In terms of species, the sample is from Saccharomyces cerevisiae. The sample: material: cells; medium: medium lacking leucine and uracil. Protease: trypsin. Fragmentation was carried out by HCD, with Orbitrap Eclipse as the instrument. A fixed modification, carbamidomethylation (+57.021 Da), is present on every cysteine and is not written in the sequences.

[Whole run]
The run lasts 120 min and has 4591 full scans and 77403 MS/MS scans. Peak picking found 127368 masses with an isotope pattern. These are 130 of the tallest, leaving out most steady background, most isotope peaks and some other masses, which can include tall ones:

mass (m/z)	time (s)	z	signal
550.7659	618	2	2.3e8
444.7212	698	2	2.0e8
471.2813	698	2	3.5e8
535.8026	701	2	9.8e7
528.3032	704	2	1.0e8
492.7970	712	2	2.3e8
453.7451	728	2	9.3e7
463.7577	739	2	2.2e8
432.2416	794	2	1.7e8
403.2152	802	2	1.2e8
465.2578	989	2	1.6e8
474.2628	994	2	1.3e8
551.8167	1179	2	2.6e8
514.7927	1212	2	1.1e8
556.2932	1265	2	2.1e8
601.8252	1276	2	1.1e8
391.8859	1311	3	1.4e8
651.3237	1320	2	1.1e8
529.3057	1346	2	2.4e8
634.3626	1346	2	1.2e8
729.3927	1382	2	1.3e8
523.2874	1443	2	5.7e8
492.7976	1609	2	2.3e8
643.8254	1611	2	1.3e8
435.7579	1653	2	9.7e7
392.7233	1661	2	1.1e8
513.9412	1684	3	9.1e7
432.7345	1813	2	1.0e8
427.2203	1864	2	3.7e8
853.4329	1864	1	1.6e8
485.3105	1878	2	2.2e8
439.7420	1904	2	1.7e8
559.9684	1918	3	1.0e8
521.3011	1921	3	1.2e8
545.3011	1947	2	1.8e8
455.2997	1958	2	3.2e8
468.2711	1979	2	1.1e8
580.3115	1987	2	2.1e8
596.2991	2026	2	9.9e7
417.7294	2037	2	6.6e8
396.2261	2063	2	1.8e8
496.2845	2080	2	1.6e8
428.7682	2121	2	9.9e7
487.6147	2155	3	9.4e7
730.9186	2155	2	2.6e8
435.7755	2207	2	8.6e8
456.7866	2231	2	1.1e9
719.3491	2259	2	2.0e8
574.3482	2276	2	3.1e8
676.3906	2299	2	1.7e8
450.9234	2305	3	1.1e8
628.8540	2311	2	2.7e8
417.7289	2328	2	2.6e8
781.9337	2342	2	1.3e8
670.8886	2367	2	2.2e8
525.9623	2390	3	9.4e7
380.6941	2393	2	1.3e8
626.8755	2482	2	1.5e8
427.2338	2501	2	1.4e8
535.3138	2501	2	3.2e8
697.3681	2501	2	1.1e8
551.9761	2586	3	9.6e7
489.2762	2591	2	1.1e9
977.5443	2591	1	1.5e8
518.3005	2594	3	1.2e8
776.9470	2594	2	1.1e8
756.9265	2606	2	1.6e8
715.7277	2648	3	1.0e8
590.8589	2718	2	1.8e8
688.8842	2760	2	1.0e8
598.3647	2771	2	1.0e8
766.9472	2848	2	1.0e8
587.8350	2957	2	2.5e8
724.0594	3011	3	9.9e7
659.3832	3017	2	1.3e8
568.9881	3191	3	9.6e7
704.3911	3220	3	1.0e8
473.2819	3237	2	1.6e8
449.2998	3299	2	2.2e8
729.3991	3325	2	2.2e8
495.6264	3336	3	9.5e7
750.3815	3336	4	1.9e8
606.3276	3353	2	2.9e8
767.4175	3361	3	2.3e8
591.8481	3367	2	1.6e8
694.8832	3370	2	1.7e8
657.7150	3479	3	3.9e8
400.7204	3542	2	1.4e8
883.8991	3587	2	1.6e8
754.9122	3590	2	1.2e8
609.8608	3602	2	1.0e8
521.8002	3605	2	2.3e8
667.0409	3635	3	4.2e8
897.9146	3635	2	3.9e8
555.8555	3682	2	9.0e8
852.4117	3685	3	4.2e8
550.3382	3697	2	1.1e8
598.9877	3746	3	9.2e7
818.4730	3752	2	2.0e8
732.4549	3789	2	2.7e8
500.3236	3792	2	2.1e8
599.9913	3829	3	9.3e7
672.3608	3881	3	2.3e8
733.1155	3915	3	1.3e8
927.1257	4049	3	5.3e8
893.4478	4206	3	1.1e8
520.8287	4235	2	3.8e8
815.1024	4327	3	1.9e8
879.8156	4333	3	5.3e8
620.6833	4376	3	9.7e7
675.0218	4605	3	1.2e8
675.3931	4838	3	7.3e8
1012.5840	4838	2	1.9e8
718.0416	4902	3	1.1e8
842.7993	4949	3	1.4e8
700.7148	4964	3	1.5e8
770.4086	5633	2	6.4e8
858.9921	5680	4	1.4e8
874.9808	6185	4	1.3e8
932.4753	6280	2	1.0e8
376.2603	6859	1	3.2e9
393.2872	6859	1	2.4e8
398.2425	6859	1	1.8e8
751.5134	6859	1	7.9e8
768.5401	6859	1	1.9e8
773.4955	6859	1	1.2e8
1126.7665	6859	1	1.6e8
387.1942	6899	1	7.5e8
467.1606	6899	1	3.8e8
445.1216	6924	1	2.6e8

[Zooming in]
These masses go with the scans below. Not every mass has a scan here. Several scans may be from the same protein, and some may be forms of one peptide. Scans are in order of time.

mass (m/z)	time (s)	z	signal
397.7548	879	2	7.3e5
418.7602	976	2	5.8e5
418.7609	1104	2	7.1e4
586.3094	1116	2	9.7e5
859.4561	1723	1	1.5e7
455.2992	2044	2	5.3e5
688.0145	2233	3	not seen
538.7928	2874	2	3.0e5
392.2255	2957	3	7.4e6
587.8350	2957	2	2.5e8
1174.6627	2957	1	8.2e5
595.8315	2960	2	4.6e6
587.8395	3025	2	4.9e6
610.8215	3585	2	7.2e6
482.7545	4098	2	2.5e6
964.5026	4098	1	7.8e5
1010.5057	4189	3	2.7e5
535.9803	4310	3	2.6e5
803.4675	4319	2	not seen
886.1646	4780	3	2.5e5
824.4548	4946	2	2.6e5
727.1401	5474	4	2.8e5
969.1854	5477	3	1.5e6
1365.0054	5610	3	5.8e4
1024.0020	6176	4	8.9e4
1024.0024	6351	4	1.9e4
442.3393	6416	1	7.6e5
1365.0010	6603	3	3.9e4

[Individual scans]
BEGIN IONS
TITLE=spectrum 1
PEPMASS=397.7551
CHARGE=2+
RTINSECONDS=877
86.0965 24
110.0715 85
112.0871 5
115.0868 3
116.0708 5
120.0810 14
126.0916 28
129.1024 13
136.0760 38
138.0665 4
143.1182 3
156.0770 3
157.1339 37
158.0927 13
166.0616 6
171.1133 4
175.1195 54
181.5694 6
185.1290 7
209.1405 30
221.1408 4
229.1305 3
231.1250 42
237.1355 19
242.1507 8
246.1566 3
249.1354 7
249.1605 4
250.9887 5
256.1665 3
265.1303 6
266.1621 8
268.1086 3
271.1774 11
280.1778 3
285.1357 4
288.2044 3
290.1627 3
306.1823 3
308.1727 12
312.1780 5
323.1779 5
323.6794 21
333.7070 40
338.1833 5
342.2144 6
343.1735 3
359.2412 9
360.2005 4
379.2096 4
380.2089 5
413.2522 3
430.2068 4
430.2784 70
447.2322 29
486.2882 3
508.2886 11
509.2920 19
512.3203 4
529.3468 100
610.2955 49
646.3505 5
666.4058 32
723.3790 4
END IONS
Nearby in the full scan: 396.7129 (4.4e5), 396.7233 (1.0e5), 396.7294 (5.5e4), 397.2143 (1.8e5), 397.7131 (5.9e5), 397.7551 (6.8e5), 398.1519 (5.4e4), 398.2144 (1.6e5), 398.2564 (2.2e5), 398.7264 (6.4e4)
Sequence: KHVAALR 0.99
Annotated peaks:
175.1195: y1
288.2044: y2
359.2412: y3
430.2784: y4
529.3468: y5
666.4058: y6
333.7070: y6^2+
266.1621: b2
158.0927: y1-NH3
271.1774: y2-NH3
342.2144: y3-NH3
413.2522: y4-NH3
512.3203: y5-NH3
249.1354: b2-NH3
143.1182: internal VA-CO
157.1339: internal AL-CO
171.1133: internal VA
185.1290: internal AL
209.1405: internal HV-CO
237.1355: internal HV
242.1507: internal VAA
256.1665: internal AAL
308.1727: internal HVA
379.2096: internal HVAA
86.0965: immonium L/I
110.0715: immonium H
112.0871: immonium R-NH3

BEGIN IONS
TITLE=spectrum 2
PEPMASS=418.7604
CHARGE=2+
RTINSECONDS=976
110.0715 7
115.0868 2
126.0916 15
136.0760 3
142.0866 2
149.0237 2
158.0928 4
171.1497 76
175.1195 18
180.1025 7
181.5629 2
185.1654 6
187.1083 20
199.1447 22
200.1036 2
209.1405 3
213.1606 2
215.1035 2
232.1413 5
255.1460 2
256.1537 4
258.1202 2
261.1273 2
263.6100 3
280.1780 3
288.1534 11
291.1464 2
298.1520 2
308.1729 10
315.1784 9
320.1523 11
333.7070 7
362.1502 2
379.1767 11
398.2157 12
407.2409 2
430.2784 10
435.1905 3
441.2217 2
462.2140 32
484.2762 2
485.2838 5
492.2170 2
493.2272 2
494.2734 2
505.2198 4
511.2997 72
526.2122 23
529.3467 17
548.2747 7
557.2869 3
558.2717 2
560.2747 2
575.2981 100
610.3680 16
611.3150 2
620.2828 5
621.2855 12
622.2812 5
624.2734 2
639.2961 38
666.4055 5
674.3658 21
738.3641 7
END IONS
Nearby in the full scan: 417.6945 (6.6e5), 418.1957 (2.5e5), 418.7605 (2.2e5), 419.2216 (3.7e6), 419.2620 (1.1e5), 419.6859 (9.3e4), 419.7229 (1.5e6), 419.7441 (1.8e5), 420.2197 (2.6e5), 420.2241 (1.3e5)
Against scan 1, this peptide measures about 42.01 Da heavier. Shared peaks include that scan's y1, y4, y5, y6 and y6^2+. Shifted by that mass: scan 1's b2 to 308.1729.
Sequence: K[+42.0106]HVAALR 0.90
Annotated peaks:
175.1195: y1
430.2784: y4
529.3467: y5
666.4055: y6
333.7070: y6^2+
308.1729: b2
407.2409: b3
158.0928: y1-NH3
291.1464: b2-NH3
280.1780: a2
110.0715: immonium H
126.0916: immonium K(ac)-NH3

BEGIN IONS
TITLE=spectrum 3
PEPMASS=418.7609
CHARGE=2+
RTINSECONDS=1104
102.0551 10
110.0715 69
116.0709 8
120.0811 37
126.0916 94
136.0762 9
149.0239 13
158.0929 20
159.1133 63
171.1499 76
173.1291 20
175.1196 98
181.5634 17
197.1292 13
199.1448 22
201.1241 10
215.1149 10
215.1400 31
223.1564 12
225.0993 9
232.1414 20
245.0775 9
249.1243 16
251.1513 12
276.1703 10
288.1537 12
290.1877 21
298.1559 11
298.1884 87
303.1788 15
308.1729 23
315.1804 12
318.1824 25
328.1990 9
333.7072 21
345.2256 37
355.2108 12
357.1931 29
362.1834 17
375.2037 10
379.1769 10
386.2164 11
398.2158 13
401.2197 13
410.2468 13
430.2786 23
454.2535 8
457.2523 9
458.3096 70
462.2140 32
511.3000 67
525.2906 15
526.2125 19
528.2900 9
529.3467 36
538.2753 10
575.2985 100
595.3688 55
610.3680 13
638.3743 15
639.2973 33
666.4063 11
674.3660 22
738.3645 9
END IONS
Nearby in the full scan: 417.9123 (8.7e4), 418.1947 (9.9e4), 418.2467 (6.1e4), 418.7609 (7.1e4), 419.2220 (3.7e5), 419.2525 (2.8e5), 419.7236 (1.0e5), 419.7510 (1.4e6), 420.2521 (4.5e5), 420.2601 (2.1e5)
The same precursor as scan 2, but 2 min later. The peaks in common include scan 2's b2, y1, y4, y5, y6 and y6^2+.
Sequence: K[+42.0106]HVAALR 0.98
Annotated peaks:
175.1196: y1
430.2786: y4
529.3467: y5
666.4063: y6
333.7072: y6^2+
308.1729: b2
158.0929: y1-NH3
410.2468: precursor-NH3^2+
110.0715: immonium H
126.0916: immonium K(ac)-NH3

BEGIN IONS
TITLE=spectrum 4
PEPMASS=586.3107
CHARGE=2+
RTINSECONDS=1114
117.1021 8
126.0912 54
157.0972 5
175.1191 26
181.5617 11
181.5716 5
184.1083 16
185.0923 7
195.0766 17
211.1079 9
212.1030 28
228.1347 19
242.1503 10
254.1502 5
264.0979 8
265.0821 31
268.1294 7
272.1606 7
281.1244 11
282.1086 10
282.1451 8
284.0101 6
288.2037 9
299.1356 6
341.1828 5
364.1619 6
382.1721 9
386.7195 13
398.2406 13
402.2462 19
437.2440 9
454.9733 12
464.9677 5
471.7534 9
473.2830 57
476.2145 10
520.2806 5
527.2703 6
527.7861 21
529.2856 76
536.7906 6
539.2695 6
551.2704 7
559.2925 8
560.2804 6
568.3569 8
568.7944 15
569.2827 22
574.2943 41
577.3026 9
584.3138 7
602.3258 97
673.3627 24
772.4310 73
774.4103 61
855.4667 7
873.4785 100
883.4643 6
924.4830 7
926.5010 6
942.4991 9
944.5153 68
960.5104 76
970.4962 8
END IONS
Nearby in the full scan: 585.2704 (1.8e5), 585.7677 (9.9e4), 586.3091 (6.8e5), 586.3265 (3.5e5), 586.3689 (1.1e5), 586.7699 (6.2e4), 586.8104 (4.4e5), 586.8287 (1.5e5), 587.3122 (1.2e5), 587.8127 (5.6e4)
Sequence: NPSTK[+42.0106]EANIR 0.99
Annotated peaks:
175.1191: y1
288.2037: y2
402.2462: y3
473.2830: y4
602.3258: y5
772.4310: y6
386.7195: y6^2+
873.4785: y7
437.2440: y7^2+
960.5104: y8
529.2856: y9^2+
212.1030: b2
299.1356: b3
584.3138: y5-H2O
855.4667: y7-H2O
942.4991: y8-H2O
471.7534: y8-H2O^2+
520.2806: y9-H2O^2+
195.0766: b2-NH3
281.1244: b3-H2O
282.1086: b3-NH3
382.1721: b4-H2O
184.1083: a2
577.3026: precursor-H2O^2+
157.0972: internal PS-CO
185.0923: internal PS
228.1347: internal NI
254.1502: internal TK[+42.0106]-H2O
272.1606: internal TK[+42.0106]
126.0912: immonium K(ac)-NH3

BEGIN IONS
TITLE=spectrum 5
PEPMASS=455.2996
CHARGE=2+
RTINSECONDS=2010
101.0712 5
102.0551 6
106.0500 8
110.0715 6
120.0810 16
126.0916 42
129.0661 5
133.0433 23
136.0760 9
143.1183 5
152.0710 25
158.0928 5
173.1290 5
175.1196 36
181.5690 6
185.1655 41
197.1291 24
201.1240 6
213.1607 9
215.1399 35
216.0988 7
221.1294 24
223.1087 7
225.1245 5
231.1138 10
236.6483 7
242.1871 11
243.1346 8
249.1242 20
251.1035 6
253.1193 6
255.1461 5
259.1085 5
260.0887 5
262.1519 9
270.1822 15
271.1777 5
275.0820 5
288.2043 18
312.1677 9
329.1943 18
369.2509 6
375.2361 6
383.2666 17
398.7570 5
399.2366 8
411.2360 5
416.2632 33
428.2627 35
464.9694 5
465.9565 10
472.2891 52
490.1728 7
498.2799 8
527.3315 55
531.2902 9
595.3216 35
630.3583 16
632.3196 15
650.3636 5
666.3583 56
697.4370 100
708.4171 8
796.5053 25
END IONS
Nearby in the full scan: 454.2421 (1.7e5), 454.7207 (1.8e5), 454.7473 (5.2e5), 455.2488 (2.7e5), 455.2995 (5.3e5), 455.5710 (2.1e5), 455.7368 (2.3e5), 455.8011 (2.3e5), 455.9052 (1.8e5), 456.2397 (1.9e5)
Sequence: IVK[+42.0106]VVGPR 0.99
Annotated peaks:
175.1196: y1
329.1943: y3
428.2627: y4
527.3315: y5
697.4370: y6
796.5053: y7
398.7570: y7^2+
213.1607: b2
383.2666: b3
158.0928: y1-NH3
255.1461: y2-NH3
312.1677: y3-NH3
411.2360: y4-NH3
185.1655: a2
369.2509: internal VK[+42.0106]V
126.0916: immonium K(ac)-NH3
143.1183: immonium K(ac)

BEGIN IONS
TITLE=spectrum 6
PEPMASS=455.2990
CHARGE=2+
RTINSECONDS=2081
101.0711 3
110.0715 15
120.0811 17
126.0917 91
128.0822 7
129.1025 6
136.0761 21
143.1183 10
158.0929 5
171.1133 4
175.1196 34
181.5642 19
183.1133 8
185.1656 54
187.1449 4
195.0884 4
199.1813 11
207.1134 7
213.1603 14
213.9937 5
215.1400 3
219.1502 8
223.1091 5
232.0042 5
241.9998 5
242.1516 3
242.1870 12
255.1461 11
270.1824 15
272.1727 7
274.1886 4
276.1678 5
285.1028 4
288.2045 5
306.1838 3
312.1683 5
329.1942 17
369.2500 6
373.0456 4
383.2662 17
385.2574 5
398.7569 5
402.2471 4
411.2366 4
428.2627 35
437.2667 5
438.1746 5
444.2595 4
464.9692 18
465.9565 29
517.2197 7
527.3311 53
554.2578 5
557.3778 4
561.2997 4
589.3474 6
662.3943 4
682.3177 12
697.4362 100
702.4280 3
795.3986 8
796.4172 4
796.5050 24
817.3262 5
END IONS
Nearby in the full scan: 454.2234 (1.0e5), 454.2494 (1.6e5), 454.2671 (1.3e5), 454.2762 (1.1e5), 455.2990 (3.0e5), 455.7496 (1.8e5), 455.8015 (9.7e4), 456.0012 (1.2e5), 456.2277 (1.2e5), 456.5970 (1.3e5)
The same precursor as scan 5. Shared peaks include that scan's b3, y1, y3, y4, y5, y6, y7 and y7^2+.
Sequence: IVK[+42.0106]VVGPR 0.99
Annotated peaks:
175.1196: y1
272.1727: y2
329.1942: y3
428.2627: y4
527.3311: y5
697.4362: y6
796.5050: y7
398.7569: y7^2+
213.1603: b2
383.2662: b3
158.0929: y1-NH3
255.1461: y2-NH3
312.1683: y3-NH3
411.2366: y4-NH3
185.1656: a2
242.1870: internal VK[+42.0106]-CO
270.1824: internal VK[+42.0106]
369.2500: internal VK[+42.0106]V
126.0917: immonium K(ac)-NH3
143.1183: immonium K(ac)

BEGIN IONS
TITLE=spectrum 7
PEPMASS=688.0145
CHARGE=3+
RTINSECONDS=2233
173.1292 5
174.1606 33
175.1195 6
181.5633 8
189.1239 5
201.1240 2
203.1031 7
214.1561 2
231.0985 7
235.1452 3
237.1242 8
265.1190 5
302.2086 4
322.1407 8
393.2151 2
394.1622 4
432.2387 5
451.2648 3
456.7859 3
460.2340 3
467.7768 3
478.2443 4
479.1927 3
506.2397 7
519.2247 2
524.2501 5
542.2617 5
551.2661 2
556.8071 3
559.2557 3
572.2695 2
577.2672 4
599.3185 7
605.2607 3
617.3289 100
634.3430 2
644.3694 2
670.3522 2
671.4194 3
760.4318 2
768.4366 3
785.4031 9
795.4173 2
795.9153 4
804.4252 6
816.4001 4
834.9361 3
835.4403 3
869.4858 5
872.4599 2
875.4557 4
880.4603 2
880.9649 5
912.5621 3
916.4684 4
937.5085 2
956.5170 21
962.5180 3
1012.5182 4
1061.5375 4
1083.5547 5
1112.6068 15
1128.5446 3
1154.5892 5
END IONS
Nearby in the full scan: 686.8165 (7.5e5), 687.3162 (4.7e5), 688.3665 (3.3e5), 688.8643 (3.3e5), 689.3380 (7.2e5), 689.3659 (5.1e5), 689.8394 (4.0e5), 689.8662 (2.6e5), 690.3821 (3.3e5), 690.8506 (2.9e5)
Sequence: TEYVSNTIAAHDNTSLK[+42.0106]R 0.90
Annotated peaks:
175.1195: y1
760.4318: y6
875.4557: y7
1012.5182: y8
1083.5547: y9
1154.5892: y10
634.3430: y11^2+
785.4031: y14^2+
834.9361: y15^2+
916.4684: y16^2+
231.0985: b2
394.1622: b3
203.1031: a2
835.4403: y15^2+ iso1
Probably co-isolated: TYGVSTTEIIHR, charge 2, m/z 688.86; its peaks: b2 265.1190, b3 322.1407, y6 768.4366, y7 869.4858, y8 956.5170, y10 1112.6068

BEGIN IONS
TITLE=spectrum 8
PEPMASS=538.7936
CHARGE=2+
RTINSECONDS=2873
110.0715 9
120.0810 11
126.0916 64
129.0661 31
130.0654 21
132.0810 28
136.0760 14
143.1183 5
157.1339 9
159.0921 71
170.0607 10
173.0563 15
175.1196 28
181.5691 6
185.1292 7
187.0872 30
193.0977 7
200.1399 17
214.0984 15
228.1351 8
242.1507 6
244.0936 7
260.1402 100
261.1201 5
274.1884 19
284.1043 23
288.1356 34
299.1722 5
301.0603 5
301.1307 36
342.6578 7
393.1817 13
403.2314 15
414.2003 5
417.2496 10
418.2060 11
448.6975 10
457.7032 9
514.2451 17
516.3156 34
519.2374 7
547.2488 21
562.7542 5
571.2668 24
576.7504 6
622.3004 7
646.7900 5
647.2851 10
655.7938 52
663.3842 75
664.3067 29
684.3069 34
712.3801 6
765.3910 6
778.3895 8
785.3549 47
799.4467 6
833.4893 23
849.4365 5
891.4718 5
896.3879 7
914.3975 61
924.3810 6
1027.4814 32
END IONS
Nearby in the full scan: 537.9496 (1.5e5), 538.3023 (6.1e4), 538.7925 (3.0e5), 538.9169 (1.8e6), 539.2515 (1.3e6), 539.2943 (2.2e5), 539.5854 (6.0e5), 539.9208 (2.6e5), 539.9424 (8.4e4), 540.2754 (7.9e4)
Sequence: DGAK[+42.0106]FIEVR 0.99
Annotated peaks:
175.1196: y1
274.1884: y2
403.2314: y3
516.3156: y4
663.3842: y5
833.4893: y6
417.2496: y6^2+
173.0563: b2
244.0936: b3
414.2003: b4
120.0810: immonium F
126.0916: immonium K(ac)-NH3
143.1183: immonium K(ac)
Probably co-isolated: TWWNIETHENER, charge 3, m/z 538.92; its peaks: b2 288.1356, y3 418.2060, y4 547.2488, y5 684.3069, y6 785.3549, y7 914.3975, y8 1027.4814

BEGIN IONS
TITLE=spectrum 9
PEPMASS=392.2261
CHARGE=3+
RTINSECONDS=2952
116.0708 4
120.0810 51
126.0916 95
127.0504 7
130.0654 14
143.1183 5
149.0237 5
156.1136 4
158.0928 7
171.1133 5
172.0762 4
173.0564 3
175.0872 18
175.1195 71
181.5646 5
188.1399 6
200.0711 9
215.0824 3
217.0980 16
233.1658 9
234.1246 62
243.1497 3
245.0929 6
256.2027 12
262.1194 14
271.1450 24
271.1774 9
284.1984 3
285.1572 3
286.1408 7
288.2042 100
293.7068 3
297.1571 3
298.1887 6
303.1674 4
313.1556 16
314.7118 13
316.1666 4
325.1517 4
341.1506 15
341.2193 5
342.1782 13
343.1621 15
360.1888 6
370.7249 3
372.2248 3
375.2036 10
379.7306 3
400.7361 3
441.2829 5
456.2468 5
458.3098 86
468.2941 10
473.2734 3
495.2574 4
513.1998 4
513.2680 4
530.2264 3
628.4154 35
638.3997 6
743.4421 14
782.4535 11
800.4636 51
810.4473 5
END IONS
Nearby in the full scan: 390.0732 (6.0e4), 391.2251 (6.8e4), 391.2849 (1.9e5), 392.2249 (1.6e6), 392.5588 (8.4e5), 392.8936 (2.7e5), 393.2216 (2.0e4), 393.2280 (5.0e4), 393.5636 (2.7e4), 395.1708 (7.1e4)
Sequence: NFLGDK[+42.0106]K[+42.0106]IR 0.90
Annotated peaks:
175.1195: y1
288.2042: y2
458.3098: y3
628.4154: y4
314.7118: y4^2+
743.4421: y5
372.2248: y5^2+
800.4636: y6
400.7361: y6^2+
262.1194: b2
375.2036: b3
158.0928: y1-NH3
271.1774: y2-NH3
441.2829: y3-NH3
782.4535: y6-H2O
245.0929: b2-NH3
530.2264: b5-NH3
234.1246: a2
171.1133: internal LG
173.0564: internal GD
256.2027: internal K[+42.0106]I-CO
284.1984: internal K[+42.0106]I
286.1408: internal DK[+42.0106]
341.2193: internal K[+42.0106]K[+42.0106]
343.1621: internal GDK[+42.0106]
456.2468: internal DK[+42.0106]K[+42.0106]
513.2680: internal GDK[+42.0106]K[+42.0106]
120.0810: immonium F
126.0916: immonium K(ac)-NH3
143.1183: immonium K(ac)

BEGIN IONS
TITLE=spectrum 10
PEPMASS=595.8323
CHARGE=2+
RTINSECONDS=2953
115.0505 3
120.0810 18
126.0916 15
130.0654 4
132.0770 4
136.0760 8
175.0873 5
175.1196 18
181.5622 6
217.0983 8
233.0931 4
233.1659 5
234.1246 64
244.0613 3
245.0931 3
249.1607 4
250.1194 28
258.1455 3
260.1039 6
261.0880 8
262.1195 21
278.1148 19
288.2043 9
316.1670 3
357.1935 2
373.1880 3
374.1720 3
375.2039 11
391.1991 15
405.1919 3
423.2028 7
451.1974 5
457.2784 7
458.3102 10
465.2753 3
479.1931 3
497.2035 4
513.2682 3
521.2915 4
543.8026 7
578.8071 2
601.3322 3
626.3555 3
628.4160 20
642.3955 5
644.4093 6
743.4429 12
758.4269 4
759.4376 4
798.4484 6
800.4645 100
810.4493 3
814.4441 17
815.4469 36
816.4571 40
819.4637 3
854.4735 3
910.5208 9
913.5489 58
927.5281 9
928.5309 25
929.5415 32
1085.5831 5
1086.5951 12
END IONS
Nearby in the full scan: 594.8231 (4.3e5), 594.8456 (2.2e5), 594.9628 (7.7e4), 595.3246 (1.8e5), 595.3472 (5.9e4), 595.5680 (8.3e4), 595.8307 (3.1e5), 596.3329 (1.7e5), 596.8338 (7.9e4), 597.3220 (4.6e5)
Sequence: NFLGDKK[+100.0160]IR 0.45 / NFLGDK[+100.0160]KIR 0.45
Same sequence; the site is what is uncertain.
Annotated peaks for the leading candidate:
175.1196: y1
288.2043: y2
644.4093: y4
759.4376: y5
816.4571: y6
929.5415: y7
465.2753: y7^2+
262.1195: b2
375.2039: b3
798.4484: y6-H2O
245.0931: b2-NH3
357.1935: b3-H2O
234.1246: a2
120.0810: immonium F

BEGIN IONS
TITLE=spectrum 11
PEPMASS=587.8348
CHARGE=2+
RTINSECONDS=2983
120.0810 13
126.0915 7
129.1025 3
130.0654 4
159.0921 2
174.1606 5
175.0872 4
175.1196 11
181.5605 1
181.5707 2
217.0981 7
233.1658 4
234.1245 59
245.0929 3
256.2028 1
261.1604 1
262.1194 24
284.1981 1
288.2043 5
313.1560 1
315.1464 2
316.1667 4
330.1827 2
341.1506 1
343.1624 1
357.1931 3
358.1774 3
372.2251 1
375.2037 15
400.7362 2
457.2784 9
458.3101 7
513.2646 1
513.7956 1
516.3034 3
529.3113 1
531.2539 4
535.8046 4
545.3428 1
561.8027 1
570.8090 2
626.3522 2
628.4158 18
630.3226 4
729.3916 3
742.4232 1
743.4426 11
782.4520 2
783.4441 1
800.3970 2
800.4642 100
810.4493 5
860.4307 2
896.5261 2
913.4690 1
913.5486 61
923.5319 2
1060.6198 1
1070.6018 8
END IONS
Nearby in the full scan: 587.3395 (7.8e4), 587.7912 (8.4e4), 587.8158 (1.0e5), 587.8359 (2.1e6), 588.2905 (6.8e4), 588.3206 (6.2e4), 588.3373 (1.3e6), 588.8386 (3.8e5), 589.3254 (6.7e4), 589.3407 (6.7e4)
Same neutral mass as scan 9, at another charge. Shared peaks include that scan's y1, y2, y3, y4, y5, y5^2+, y6 and y6^2+.
Sequence: NFLGDK[+42.0106]K[+42.0106]IR 0.90
Annotated peaks:
175.1196: y1
288.2043: y2
458.3101: y3
628.4158: y4
743.4426: y5
372.2251: y5^2+
800.4642: y6
400.7362: y6^2+
913.5486: y7
457.2784: y7^2+
1060.6198: y8
262.1194: b2
375.2037: b3
782.4520: y6-H2O
783.4441: y6-NH3
896.5261: y7-NH3
245.0929: b2-NH3
357.1931: b3-H2O
358.1774: b3-NH3
234.1245: a2
233.1658: internal FL-CO
256.2028: internal K[+42.0106]I-CO
261.1604: internal FL
284.1981: internal K[+42.0106]I
343.1624: internal GDK[+42.0106]
513.2646: internal GDK[+42.0106]K[+42.0106]
120.0810: immonium F
126.0915: immonium K(ac)-NH3

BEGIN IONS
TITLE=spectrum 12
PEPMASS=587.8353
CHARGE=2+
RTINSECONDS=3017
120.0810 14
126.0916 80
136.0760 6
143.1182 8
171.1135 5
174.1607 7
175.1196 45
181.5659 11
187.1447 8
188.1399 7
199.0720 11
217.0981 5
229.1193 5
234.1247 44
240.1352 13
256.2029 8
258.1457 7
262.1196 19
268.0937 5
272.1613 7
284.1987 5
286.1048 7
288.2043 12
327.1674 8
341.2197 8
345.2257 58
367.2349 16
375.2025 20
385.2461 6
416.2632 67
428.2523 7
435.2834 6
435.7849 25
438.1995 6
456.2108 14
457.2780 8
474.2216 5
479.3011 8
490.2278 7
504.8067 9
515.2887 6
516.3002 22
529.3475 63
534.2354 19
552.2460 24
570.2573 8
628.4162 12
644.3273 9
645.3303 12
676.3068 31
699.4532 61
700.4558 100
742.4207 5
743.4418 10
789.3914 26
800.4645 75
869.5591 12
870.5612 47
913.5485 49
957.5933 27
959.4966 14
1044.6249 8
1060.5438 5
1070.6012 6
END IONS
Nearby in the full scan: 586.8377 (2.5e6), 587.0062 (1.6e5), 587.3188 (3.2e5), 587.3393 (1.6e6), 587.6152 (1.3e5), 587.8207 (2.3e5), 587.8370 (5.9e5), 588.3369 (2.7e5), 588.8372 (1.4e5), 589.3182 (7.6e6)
Same neutral mass as scan 9, at another charge. Recurring here: that scan's b2, b3, y1, y2, y4, y5 and y6.
Sequence: NFLGDK[+42.0106]K[+42.0106]IR 0.90
Annotated peaks:
175.1196: y1
288.2043: y2
628.4162: y4
743.4418: y5
800.4645: y6
913.5485: y7
457.2780: y7^2+
262.1196: b2
375.2025: b3
234.1247: a2
120.0810: immonium F
126.0916: immonium K(ac)-NH3
143.1182: immonium K(ac)

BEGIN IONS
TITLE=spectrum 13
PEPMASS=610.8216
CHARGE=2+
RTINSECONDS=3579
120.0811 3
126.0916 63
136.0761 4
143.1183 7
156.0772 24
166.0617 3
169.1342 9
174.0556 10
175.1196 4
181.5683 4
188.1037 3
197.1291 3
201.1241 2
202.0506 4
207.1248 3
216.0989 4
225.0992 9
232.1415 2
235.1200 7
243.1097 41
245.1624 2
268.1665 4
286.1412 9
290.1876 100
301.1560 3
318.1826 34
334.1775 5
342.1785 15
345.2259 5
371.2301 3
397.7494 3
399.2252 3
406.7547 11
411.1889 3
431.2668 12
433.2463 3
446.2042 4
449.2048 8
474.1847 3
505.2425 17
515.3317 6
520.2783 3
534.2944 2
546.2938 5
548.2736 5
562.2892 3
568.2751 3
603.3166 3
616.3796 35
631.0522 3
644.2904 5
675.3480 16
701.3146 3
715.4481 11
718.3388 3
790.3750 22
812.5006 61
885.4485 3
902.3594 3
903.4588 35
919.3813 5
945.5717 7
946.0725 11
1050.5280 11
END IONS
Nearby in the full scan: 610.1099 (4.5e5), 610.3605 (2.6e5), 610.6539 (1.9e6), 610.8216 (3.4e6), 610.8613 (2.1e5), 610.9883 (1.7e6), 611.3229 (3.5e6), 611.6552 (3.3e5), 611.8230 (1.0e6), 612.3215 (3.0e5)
Sequence: K[+42.0106]FLDGIYVSH 0.99
Annotated peaks:
156.0772: y1
243.1097: y2
342.1785: y3
505.2425: y4
675.3480: y6
790.3750: y7
903.4588: y8
1050.5280: y9
318.1826: b2
431.2668: b3
546.2938: b4
603.3166: b5
225.0992: y2-H2O
885.4485: y8-H2O
301.1560: b2-NH3
143.1183: a1
290.1876: a2
286.1412: internal LDG
334.1775: internal GIY
399.2252: internal LDGI
433.2463: internal GIYV
449.2048: internal DGIY
120.0811: immonium F
126.0916: immonium K(ac)-NH3
136.0761: immonium Y

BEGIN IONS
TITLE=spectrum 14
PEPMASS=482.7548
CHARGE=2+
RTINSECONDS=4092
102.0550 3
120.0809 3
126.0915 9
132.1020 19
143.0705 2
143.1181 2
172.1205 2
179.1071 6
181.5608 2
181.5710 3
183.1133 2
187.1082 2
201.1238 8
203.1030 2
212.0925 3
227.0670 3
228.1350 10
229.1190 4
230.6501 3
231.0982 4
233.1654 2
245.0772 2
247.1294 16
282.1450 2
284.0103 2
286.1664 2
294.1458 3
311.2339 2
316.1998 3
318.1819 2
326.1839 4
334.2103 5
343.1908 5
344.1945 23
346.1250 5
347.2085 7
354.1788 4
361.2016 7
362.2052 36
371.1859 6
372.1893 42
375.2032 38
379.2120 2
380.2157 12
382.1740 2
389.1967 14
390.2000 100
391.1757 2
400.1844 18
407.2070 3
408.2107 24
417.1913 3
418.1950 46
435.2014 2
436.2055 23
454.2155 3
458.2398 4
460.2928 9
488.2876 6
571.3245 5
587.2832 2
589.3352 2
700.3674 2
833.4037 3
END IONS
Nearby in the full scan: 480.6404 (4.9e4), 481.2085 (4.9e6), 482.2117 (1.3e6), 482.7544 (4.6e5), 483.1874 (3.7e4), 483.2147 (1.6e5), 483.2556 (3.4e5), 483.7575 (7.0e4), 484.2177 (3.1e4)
Sequence: K[+42.0106]GFITEDL 0.99
Annotated peaks:
132.1020: y1
247.1294: y2
228.1350: b2
375.2032: b3
488.2876: b4
589.3352: b5
833.4037: b7
229.1190: y2-H2O
571.3245: b5-H2O
286.1664: b5-H2O^2+
700.3674: b6-H2O
143.1181: a1
347.2085: a3
460.2928: a4
102.0550: immonium E
120.0809: immonium F
126.0915: immonium K(ac)-NH3

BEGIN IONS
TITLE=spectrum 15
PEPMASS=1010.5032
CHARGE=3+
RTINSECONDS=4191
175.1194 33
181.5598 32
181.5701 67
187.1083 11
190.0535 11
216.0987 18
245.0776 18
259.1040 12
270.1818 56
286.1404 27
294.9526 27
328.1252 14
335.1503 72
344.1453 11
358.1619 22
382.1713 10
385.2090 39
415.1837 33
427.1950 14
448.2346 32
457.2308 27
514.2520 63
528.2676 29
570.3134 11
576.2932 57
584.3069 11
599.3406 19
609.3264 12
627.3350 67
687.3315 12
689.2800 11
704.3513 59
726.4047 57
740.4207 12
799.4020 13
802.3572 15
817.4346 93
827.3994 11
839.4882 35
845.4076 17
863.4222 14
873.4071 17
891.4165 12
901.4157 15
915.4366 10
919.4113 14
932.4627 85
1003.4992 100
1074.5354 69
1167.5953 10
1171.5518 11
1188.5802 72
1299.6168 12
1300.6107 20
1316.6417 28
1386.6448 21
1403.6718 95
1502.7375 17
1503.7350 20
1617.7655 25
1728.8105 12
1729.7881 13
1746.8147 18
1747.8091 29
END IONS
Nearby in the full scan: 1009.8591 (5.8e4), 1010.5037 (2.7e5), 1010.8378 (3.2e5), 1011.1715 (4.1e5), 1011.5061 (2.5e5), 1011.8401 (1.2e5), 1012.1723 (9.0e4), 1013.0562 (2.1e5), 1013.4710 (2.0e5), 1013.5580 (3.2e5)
Sequence: VK[+42.0106]DEIVLSGNSVEDVSQNAADLQQICR 0.99
Annotated peaks:
175.1194: y1
335.1503: y2
448.2346: y3
576.2932: y4
704.3513: y5
817.4346: y6
932.4627: y7
1003.4992: y8
1074.5354: y9
1188.5802: y10
1316.6417: y11
1403.6718: y12
1502.7375: y13
1617.7655: y14
1746.8147: y15
270.1818: b2
385.2090: b3
514.2520: b4
627.3350: b5
726.4047: b6
839.4882: b7
687.3315: y5-NH3
915.4366: y7-NH3
1171.5518: y10-NH3
1299.6168: y11-NH3
1386.6448: y12-NH3
1728.8105: y15-H2O
1729.7881: y15-NH3
609.3264: b5-H2O
1167.5953: b11-NH3
599.3406: a5
187.1083: internal SV
216.0987: internal SQ
245.0776: internal DE
259.1040: internal SGN
286.1404: internal K[+42.0106]D
344.1453: internal VED
358.1619: internal DEI
415.1837: internal K[+42.0106]DE
457.2308: internal DEIV
528.2676: internal K[+42.0106]DEI
1503.7350: y13 iso1
1747.8091: y15 iso1

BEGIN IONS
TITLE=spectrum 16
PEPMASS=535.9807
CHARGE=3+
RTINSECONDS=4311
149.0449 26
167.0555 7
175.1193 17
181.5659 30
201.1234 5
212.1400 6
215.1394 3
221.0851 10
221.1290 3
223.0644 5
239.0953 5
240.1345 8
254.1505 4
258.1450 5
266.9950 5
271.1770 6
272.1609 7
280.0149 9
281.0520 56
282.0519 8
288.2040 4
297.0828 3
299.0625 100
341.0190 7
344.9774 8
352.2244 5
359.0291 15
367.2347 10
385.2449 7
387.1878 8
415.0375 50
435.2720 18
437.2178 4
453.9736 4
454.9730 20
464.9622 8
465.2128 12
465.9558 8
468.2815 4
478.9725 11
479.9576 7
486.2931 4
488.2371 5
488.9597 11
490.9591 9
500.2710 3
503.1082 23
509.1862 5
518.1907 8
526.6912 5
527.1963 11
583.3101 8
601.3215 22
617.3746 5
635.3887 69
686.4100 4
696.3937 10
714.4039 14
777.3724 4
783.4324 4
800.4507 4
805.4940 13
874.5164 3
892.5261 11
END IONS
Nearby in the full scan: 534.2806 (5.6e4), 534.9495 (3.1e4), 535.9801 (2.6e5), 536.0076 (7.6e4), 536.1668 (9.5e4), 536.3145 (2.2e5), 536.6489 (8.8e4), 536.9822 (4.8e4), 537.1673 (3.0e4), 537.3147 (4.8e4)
Sequence: LTK[+42.0106]TDISK[+42.0106]VTFLR 0.90
Annotated peaks:
175.1193: y1
288.2040: y2
435.2720: y3
635.3887: y5
805.4940: y6
892.5261: y7
696.3937: y11^2+
215.1394: b2
385.2449: b3
486.2931: b4
601.3215: b5
714.4039: b6
271.1770: y2-NH3
617.3746: y5-H2O
874.5164: y7-H2O
367.2347: b3-H2O
468.2815: b4-H2O
583.3101: b5-H2O
783.4324: b7-H2O
686.4100: a6
387.1878: internal K[+42.0106]TD
488.2371: internal TK[+42.0106]TD
500.2710: internal K[+42.0106]TDI

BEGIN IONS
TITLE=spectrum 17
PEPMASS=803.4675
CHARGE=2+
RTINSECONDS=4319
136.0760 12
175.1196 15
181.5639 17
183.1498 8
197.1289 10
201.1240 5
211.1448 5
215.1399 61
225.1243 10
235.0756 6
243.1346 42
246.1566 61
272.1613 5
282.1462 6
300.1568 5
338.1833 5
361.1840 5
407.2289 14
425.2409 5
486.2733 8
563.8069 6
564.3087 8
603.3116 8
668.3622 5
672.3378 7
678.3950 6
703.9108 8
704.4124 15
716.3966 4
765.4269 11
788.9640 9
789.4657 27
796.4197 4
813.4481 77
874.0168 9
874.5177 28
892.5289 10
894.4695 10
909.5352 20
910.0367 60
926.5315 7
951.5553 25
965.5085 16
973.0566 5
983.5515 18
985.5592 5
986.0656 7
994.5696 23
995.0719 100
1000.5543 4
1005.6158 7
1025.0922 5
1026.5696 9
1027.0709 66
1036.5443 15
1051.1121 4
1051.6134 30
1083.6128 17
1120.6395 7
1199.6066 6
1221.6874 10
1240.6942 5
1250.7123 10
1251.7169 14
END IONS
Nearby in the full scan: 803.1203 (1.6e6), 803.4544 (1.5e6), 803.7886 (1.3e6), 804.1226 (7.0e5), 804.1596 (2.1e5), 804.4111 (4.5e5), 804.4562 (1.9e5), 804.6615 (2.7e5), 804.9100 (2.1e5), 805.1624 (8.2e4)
Same neutral mass as scan 16, in a different charge state and at about the same time. The peaks in common include scan 16's b2, y1 and y7.
Sequence: LTK[+42.0106]TDISK[+42.0106]VTFLR 0.90
Annotated peaks:
175.1196: y1
892.5289: y7
1005.6158: y8
1120.6395: y9
1221.6874: y10
215.1399: b2
486.2733: b8^2+
874.5177: y7-H2O
197.1289: b2-H2O

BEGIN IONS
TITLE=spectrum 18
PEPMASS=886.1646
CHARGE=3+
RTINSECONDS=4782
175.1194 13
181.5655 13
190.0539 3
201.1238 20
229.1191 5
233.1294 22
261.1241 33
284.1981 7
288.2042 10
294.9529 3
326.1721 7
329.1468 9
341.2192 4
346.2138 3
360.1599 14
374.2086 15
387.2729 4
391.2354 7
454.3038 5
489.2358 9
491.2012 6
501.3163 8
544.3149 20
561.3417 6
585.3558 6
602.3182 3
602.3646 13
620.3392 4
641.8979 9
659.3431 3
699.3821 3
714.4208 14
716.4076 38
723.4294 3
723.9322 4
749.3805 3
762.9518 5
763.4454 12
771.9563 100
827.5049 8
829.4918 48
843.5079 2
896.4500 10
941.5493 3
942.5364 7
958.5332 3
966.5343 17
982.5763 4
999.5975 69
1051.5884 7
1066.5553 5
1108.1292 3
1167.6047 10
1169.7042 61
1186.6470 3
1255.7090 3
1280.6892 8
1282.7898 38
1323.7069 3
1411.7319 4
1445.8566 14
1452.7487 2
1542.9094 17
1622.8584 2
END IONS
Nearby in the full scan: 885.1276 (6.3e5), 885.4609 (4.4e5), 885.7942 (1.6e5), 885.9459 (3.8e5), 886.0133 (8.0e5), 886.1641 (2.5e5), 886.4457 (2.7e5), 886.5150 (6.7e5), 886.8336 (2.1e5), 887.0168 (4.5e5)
Sequence: VNDIIK[+42.0106]PLVK[+42.0106]EHDIDQLNVTLR 0.40
Annotated peaks:
175.1194: y1
288.2042: y2
602.3646: y5
843.5079: y7
958.5332: y8
1186.6470: y10
1323.7069: y11
1452.7487: y12
1622.8584: y13
966.5343: y16^2+
1051.5884: y17^2+
1108.1292: y18^2+
329.1468: b3

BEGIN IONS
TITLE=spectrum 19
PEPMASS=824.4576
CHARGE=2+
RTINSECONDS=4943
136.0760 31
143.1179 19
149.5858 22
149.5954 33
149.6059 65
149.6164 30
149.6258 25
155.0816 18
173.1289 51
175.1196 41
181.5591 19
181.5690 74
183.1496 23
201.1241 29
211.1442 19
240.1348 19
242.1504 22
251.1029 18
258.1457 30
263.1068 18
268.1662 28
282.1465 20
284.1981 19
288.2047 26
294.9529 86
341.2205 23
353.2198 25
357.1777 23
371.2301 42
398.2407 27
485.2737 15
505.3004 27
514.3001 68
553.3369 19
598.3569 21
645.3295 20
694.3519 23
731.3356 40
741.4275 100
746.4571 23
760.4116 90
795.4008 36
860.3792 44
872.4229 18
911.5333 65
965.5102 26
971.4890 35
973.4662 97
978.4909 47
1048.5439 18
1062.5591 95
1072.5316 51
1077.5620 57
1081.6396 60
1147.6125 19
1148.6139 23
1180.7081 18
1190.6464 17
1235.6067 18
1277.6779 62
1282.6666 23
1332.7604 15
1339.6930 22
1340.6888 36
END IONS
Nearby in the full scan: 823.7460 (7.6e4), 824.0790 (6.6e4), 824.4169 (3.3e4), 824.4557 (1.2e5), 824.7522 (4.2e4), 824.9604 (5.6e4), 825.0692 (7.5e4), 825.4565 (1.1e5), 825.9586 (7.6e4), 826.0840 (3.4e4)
Sequence: TVK[+42.0106]SLVDNMITGVTK 0.90
Annotated peaks:
505.3004: y5
978.4909: y9
1077.5620: y10
1190.6464: y11
1277.6779: y12
201.1241: b2
371.2301: b3
353.2198: b3-H2O
553.3369: b5-H2O
173.1289: a2
143.1179: immonium K(ac)

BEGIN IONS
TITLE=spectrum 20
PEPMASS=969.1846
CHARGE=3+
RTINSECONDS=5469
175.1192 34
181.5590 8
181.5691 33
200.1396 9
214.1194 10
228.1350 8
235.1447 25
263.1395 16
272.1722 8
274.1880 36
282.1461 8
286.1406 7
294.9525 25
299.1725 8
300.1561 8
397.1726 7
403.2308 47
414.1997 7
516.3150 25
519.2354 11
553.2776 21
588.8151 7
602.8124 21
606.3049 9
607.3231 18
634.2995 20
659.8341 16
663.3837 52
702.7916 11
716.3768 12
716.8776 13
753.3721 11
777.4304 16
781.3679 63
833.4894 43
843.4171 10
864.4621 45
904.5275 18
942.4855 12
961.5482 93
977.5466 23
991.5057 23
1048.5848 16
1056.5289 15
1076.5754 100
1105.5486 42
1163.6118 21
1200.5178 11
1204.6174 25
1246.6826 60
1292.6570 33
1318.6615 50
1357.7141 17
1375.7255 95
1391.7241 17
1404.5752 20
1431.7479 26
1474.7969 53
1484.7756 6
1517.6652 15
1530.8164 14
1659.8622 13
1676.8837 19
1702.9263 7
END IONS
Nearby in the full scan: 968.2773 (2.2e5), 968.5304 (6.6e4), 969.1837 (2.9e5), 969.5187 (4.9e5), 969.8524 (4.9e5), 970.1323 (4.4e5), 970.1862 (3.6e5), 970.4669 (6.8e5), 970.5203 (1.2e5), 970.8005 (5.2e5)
Compared with scan 8, this peptide measures about 1828.96 Da heavier. The peaks in common include that scan's y1, y2, y3, y4, y5 and y6.
Sequence: YVYAHFPINVNIVEK[+42.0106]DGAK[+42.0106]FIEVR 0.90
Annotated peaks:
175.1192: y1
274.1880: y2
403.2308: y3
516.3150: y4
663.3837: y5
833.4894: y6
904.5275: y7
961.5482: y8
1076.5754: y9
1246.6826: y10
1375.7255: y11
1474.7969: y12
263.1395: b2
634.2995: b5
781.3679: b6
991.5057: b8
1105.5486: b9
553.2776: b9^2+
1204.6174: b10
602.8124: b10^2+
1318.6615: b11
659.8341: b11^2+
1431.7479: b12
716.3768: b12^2+
1530.8164: b13
1659.8622: b14
1357.7141: y11-H2O
235.1447: a2
606.3049: a5
753.3721: a6
200.1396: internal IN-CO
214.1194: internal NV
228.1350: internal IN
282.1461: internal EK[+42.0106]-H2O
286.1406: internal K[+42.0106]D
299.1725: internal GAK[+42.0106]
300.1561: internal EK[+42.0106]
414.1997: internal K[+42.0106]DGA
519.2354: internal YAHF
716.8776: b12^2+ iso1

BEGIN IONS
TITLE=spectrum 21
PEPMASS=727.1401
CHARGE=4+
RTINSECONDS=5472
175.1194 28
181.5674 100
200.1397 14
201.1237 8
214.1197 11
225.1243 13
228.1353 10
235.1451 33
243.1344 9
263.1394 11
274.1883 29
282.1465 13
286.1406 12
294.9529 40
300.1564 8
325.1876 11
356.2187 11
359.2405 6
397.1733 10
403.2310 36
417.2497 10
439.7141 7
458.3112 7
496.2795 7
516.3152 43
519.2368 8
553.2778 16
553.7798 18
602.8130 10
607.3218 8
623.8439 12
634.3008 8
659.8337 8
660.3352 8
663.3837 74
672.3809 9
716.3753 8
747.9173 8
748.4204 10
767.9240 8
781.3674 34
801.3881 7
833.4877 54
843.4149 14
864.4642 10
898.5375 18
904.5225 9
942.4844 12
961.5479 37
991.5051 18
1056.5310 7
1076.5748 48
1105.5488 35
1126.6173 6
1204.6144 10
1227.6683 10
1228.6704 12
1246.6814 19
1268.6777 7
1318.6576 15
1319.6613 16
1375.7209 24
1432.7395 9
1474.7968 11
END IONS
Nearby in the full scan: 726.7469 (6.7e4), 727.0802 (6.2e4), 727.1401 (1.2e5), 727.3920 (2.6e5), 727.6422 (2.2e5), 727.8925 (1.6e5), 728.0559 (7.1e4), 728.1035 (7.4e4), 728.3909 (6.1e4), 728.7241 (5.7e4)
Same neutral mass as scan 20, at another charge and at about the same time. Shared peaks include scan 20's y5, y6, y7, y8, y9, y10, y11 and y12.
Sequence: YVYAHFPINVNIVEK[+42.0106]DGAK[+42.0106]FIEVR 0.90
Annotated peaks:
175.1194: y1
274.1883: y2
403.2310: y3
516.3152: y4
663.3837: y5
833.4877: y6
417.2497: y6^2+
904.5225: y7
961.5479: y8
1076.5748: y9
1246.6814: y10
623.8439: y10^2+
1375.7209: y11
1474.7968: y12
263.1394: b2
634.3008: b5
781.3674: b6
439.7141: b7^2+
991.5051: b8
1105.5488: b9
553.2778: b9^2+
1204.6144: b10
602.8130: b10^2+
1318.6576: b11
659.8337: b11^2+
716.3753: b12^2+
1228.6704: y10-H2O
235.1451: a2
200.1397: internal IN-CO
214.1197: internal NV
225.1243: internal IE-H2O
228.1353: internal IN
243.1344: internal IE
282.1465: internal EK[+42.0106]-H2O
286.1406: internal K[+42.0106]D
300.1564: internal EK[+42.0106]
325.1876: internal PIN
519.2368: internal YAHF
553.7798: b9^2+ iso1
660.3352: b11^2+ iso1
1319.6613: b11 iso1

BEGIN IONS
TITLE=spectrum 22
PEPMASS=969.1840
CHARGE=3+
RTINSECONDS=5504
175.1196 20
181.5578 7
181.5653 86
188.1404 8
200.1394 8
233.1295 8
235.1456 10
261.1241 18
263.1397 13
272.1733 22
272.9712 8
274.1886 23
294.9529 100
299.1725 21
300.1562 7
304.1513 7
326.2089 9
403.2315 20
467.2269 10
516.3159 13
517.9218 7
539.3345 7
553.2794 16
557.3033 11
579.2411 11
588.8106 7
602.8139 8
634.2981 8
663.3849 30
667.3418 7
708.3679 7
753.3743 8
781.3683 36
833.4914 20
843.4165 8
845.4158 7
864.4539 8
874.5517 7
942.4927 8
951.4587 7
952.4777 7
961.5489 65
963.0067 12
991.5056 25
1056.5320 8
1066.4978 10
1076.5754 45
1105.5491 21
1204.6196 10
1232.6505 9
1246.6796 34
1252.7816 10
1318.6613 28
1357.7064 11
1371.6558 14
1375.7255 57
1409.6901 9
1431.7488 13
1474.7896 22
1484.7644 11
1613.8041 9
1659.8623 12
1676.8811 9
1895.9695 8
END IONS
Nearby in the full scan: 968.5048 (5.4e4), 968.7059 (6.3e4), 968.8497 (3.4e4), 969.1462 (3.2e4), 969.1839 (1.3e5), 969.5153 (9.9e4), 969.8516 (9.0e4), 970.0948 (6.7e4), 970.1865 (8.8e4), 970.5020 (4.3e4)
The same neutral mass as scan 21, in a different charge state. The peaks in common include scan 21's y4, y5, y6, y8, y9, y10, y11 and y12.
Sequence: YVYAHFPINVNIVEK[+42.0106]DGAK[+42.0106]FIEVR 0.90
Annotated peaks:
175.1196: y1
274.1886: y2
403.2315: y3
516.3159: y4
663.3849: y5
833.4914: y6
961.5489: y8
1076.5754: y9
1246.6796: y10
1375.7255: y11
1474.7896: y12
263.1397: b2
634.2981: b5
781.3683: b6
991.5056: b8
1105.5491: b9
553.2794: b9^2+
1204.6196: b10
602.8139: b10^2+
1318.6613: b11
1431.7488: b12
1659.8623: b14
1357.7064: y11-H2O
235.1456: a2
753.3743: a6
299.1725: internal GAK[+42.0106]
300.1562: internal EK[+42.0106]

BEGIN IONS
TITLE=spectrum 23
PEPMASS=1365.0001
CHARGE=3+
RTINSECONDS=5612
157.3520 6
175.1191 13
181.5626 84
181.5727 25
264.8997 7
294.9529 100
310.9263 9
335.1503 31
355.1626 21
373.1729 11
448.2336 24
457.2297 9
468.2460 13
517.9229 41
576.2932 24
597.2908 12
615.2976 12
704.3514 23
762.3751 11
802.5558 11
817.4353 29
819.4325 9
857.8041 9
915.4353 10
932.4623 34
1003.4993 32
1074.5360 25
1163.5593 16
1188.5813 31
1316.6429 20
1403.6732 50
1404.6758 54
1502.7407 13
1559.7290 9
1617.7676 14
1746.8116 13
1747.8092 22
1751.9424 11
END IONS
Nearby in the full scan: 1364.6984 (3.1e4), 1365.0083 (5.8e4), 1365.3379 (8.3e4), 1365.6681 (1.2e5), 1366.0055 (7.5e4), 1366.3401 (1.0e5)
Against scan 15, the neutral mass is about 1063.49 Da heavier. Recurring here: that scan's y8, y9, y10, y11, y12, y13, y14 and y15.
Sequence: DGVTIEFSTNVK[+42.0106]DEIVLSGNSVEDVSQNAADLQQICR 0.99
Annotated peaks:
175.1191: y1
335.1503: y2
448.2336: y3
576.2932: y4
704.3514: y5
817.4353: y6
932.4623: y7
1003.4993: y8
1074.5360: y9
1188.5813: y10
1316.6429: y11
1403.6732: y12
1502.7407: y13
1617.7676: y14
1746.8116: y15
373.1729: b4
615.2976: b6
762.3751: b7
1163.5593: b11
915.4353: y7-NH3
355.1626: b4-H2O
468.2460: b5-H2O
597.2908: b6-H2O
1559.7290: b14-H2O
457.2297: internal DEIV
1404.6758: y12 iso1
1747.8092: y15 iso1

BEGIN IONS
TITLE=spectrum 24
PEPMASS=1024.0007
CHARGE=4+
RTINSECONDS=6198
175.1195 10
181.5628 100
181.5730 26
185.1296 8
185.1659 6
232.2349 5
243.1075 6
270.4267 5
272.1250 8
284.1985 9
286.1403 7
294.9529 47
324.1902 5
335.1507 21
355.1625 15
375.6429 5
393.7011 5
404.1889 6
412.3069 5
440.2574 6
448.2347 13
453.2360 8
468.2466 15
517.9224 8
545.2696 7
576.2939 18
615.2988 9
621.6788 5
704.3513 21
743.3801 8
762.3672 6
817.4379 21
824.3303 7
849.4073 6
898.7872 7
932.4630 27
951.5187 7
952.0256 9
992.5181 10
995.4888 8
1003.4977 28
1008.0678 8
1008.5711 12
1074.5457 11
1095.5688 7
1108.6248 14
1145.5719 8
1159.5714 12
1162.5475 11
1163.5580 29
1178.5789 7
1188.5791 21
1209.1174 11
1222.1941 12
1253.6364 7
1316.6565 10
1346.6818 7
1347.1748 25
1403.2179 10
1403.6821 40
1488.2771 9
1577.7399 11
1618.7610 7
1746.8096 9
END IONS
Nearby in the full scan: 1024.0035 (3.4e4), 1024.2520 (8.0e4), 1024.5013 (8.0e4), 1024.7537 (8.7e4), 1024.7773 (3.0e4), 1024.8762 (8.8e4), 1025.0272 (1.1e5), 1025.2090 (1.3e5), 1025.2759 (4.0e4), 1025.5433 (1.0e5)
Same neutral mass as scan 23, in a different charge state, but 10 min later. The peaks in common include scan 23's y6, y7, y8, y9, y10, y11, y12 and y15.
Sequence: DGVTIEFSTNVK[+42.0106]DEIVLSGNSVEDVSQNAADLQQICR 0.99
Annotated peaks:
175.1195: y1
335.1507: y2
448.2347: y3
576.2939: y4
704.3513: y5
817.4379: y6
932.4630: y7
1003.4977: y8
1074.5457: y9
1188.5791: y10
1316.6565: y11
1403.6821: y12
1746.8096: y15
272.1250: b3
615.2988: b6
762.3672: b7
849.4073: b8
1163.5580: b11
1577.7399: b14
355.1625: b4-H2O
468.2466: b5-H2O
243.1075: internal QN
286.1403: internal K[+42.0106]D

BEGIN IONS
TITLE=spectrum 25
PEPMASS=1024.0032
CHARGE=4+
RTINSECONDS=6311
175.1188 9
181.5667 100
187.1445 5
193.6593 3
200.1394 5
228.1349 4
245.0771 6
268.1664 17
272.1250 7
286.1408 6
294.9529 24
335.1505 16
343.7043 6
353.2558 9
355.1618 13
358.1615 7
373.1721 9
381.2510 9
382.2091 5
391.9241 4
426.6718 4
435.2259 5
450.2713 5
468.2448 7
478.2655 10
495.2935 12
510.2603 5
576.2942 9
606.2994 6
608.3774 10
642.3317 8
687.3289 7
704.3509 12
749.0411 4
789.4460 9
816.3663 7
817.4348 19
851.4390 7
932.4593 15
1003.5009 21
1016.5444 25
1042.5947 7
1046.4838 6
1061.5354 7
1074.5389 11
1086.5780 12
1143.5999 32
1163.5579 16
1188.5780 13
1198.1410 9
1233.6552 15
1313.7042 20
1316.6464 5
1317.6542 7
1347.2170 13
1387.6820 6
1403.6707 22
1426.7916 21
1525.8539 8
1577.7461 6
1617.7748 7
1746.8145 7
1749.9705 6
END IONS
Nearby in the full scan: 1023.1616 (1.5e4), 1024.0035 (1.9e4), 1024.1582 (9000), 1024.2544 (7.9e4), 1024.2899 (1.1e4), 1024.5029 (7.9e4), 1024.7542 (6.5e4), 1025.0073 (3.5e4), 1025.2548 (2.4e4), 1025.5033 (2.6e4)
Same neutral mass as scan 23, in a different charge state, but 12 min later. The peaks in common include that scan's y7, y8, y9, y10, y11, y12, y14 and y15.
Sequence: DGVTIEFSTNVK[+42.0106]DEIVLSGNSVEDVSQNAADLQQICR 0.90
Annotated peaks:
175.1188: y1
335.1505: y2
576.2942: y4
704.3509: y5
817.4348: y6
932.4593: y7
1003.5009: y8
1074.5389: y9
1188.5780: y10
1316.6464: y11
1403.6707: y12
1617.7748: y14
1746.8145: y15
272.1250: b3
373.1721: b4
1163.5579: b11
1577.7461: b14
687.3289: y5-NH3
355.1618: b4-H2O
468.2448: b5-H2O
1046.4838: b10-H2O
358.1615: internal DEI
1317.6542: y11 iso1

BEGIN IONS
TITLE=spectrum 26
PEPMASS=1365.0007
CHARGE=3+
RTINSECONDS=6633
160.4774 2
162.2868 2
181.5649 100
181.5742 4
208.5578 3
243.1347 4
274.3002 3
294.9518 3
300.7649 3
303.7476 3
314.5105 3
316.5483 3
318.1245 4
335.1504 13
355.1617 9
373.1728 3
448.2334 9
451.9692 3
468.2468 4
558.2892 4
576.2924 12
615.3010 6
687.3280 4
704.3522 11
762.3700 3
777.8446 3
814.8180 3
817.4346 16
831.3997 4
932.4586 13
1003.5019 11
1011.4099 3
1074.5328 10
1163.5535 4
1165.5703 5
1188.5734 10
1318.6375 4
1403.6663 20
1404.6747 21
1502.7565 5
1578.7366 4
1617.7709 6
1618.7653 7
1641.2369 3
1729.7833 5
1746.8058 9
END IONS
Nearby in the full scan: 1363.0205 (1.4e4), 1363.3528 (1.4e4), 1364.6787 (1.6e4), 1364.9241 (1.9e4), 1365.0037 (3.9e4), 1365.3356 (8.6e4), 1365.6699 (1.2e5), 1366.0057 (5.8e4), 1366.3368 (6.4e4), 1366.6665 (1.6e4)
The same precursor as scan 23, but 17 min later. Recurring here: that scan's y7, y8, y9, y10, y12, y13, y14 and y15.
Sequence: DGVTIEFSTNVK[+42.0106]DEIVLSGNSVEDVSQNAADLQQICR 0.90
Annotated peaks:
335.1504: y2
448.2334: y3
576.2924: y4
704.3522: y5
817.4346: y6
932.4586: y7
1003.5019: y8
1074.5328: y9
1188.5734: y10
1403.6663: y12
1502.7565: y13
1617.7709: y14
1746.8058: y15
373.1728: b4
615.3010: b6
762.3700: b7
1163.5535: b11
318.1245: y2-NH3
687.3280: y5-NH3
1729.7833: y15-NH3
355.1617: b4-H2O
468.2468: b5-H2O
831.3997: b8-H2O
1165.5703: b22-NH3^2+
243.1347: internal IE
1404.6747: y12 iso1
1618.7653: y14 iso1

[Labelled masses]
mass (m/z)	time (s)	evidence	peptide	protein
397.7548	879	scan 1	KHVAALR	RPL9A (or a close relative)
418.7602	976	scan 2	K[+42.0106]HVAALR	RPL9A (or a close relative)
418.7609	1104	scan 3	K[+42.0106]HVAALR	RPL9A (or a close relative)
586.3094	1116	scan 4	NPSTK[+42.0106]EANIR	PAF1
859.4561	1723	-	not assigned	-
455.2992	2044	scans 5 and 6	IVK[+42.0106]VVGPR	RPL9A (or a close relative)
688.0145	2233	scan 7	TEYVSNTIAAHDNTSLK[+42.0106]R	PAF1
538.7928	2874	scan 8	DGAK[+42.0106]FIEVR	RPL9A (or a close relative)
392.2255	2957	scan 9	NFLGDK[+42.0106]K[+42.0106]IR	RPL9A (or a close relative)
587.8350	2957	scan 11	NFLGDK[+42.0106]K[+42.0106]IR	RPL9A (or a close relative)
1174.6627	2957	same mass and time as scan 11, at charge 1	NFLGDK[+42.0106]K[+42.0106]IR	RPL9A (or a close relative)
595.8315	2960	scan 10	NFLGDKK[+100.0160]IR (site uncertain)	RPL9A (or a close relative)
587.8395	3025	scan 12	NFLGDK[+42.0106]K[+42.0106]IR	RPL9A (or a close relative)
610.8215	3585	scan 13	K[+42.0106]FLDGIYVSH	RPL9A (or a close relative)
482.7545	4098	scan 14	K[+42.0106]GFITEDL	RPL9A
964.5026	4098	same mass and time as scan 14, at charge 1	K[+42.0106]GFITEDL	RPL9A
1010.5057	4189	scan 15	VK[+42.0106]DEIVLSGNSVEDVSQNAADLQQICR	RPL9A (or a close relative)
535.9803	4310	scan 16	LTK[+42.0106]TDISK[+42.0106]VTFLR	PAF1
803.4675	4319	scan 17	LTK[+42.0106]TDISK[+42.0106]VTFLR	PAF1
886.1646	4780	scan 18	VNDIIK[+42.0106]PLVK[+42.0106]EHDIDQLNVTLR (only a guess)	PAF1, if the peptide is right
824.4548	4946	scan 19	TVK[+42.0106]SLVDNMITGVTK	RPL9A (or a close relative)
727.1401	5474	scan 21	YVYAHFPINVNIVEK[+42.0106]DGAK[+42.0106]FIEVR	RPL9A (or a close relative)
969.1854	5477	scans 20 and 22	YVYAHFPINVNIVEK[+42.0106]DGAK[+42.0106]FIEVR	RPL9A (or a close relative)
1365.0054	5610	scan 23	DGVTIEFSTNVK[+42.0106]DEIVLSGNSVEDVSQNAADLQQICR	RPL9A (or a close relative)
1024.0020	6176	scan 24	DGVTIEFSTNVK[+42.0106]DEIVLSGNSVEDVSQNAADLQQICR	RPL9A (or a close relative)
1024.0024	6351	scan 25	DGVTIEFSTNVK[+42.0106]DEIVLSGNSVEDVSQNAADLQQICR	RPL9A (or a close relative)
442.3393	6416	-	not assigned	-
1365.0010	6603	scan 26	DGVTIEFSTNVK[+42.0106]DEIVLSGNSVEDVSQNAADLQQICR	RPL9A (or a close relative)

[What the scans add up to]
- Scans 1, 2, 3, 5, 6, 8, 9, 10, 11, 12, 13, 14, 15, 19, 20, 21, 22, 23, 24, 25 and 26: 10 peptides of Large ribosomal subunit protein uL6A (RPL9A, P05738). These scans cover residues 24-31, 63-84, 92-124, 130-166 and 174-191 of its 191 residues. 9 of the peptides could also come from a close relative.
- Scans 4, 7, 16 and 17: 3 peptides of RNA polymerase II-associated protein 1 (PAF1, P38351). These scans cover residues 107-119, 121-138 and 337-346 of its 445 residues. Scan 18 may belong here too.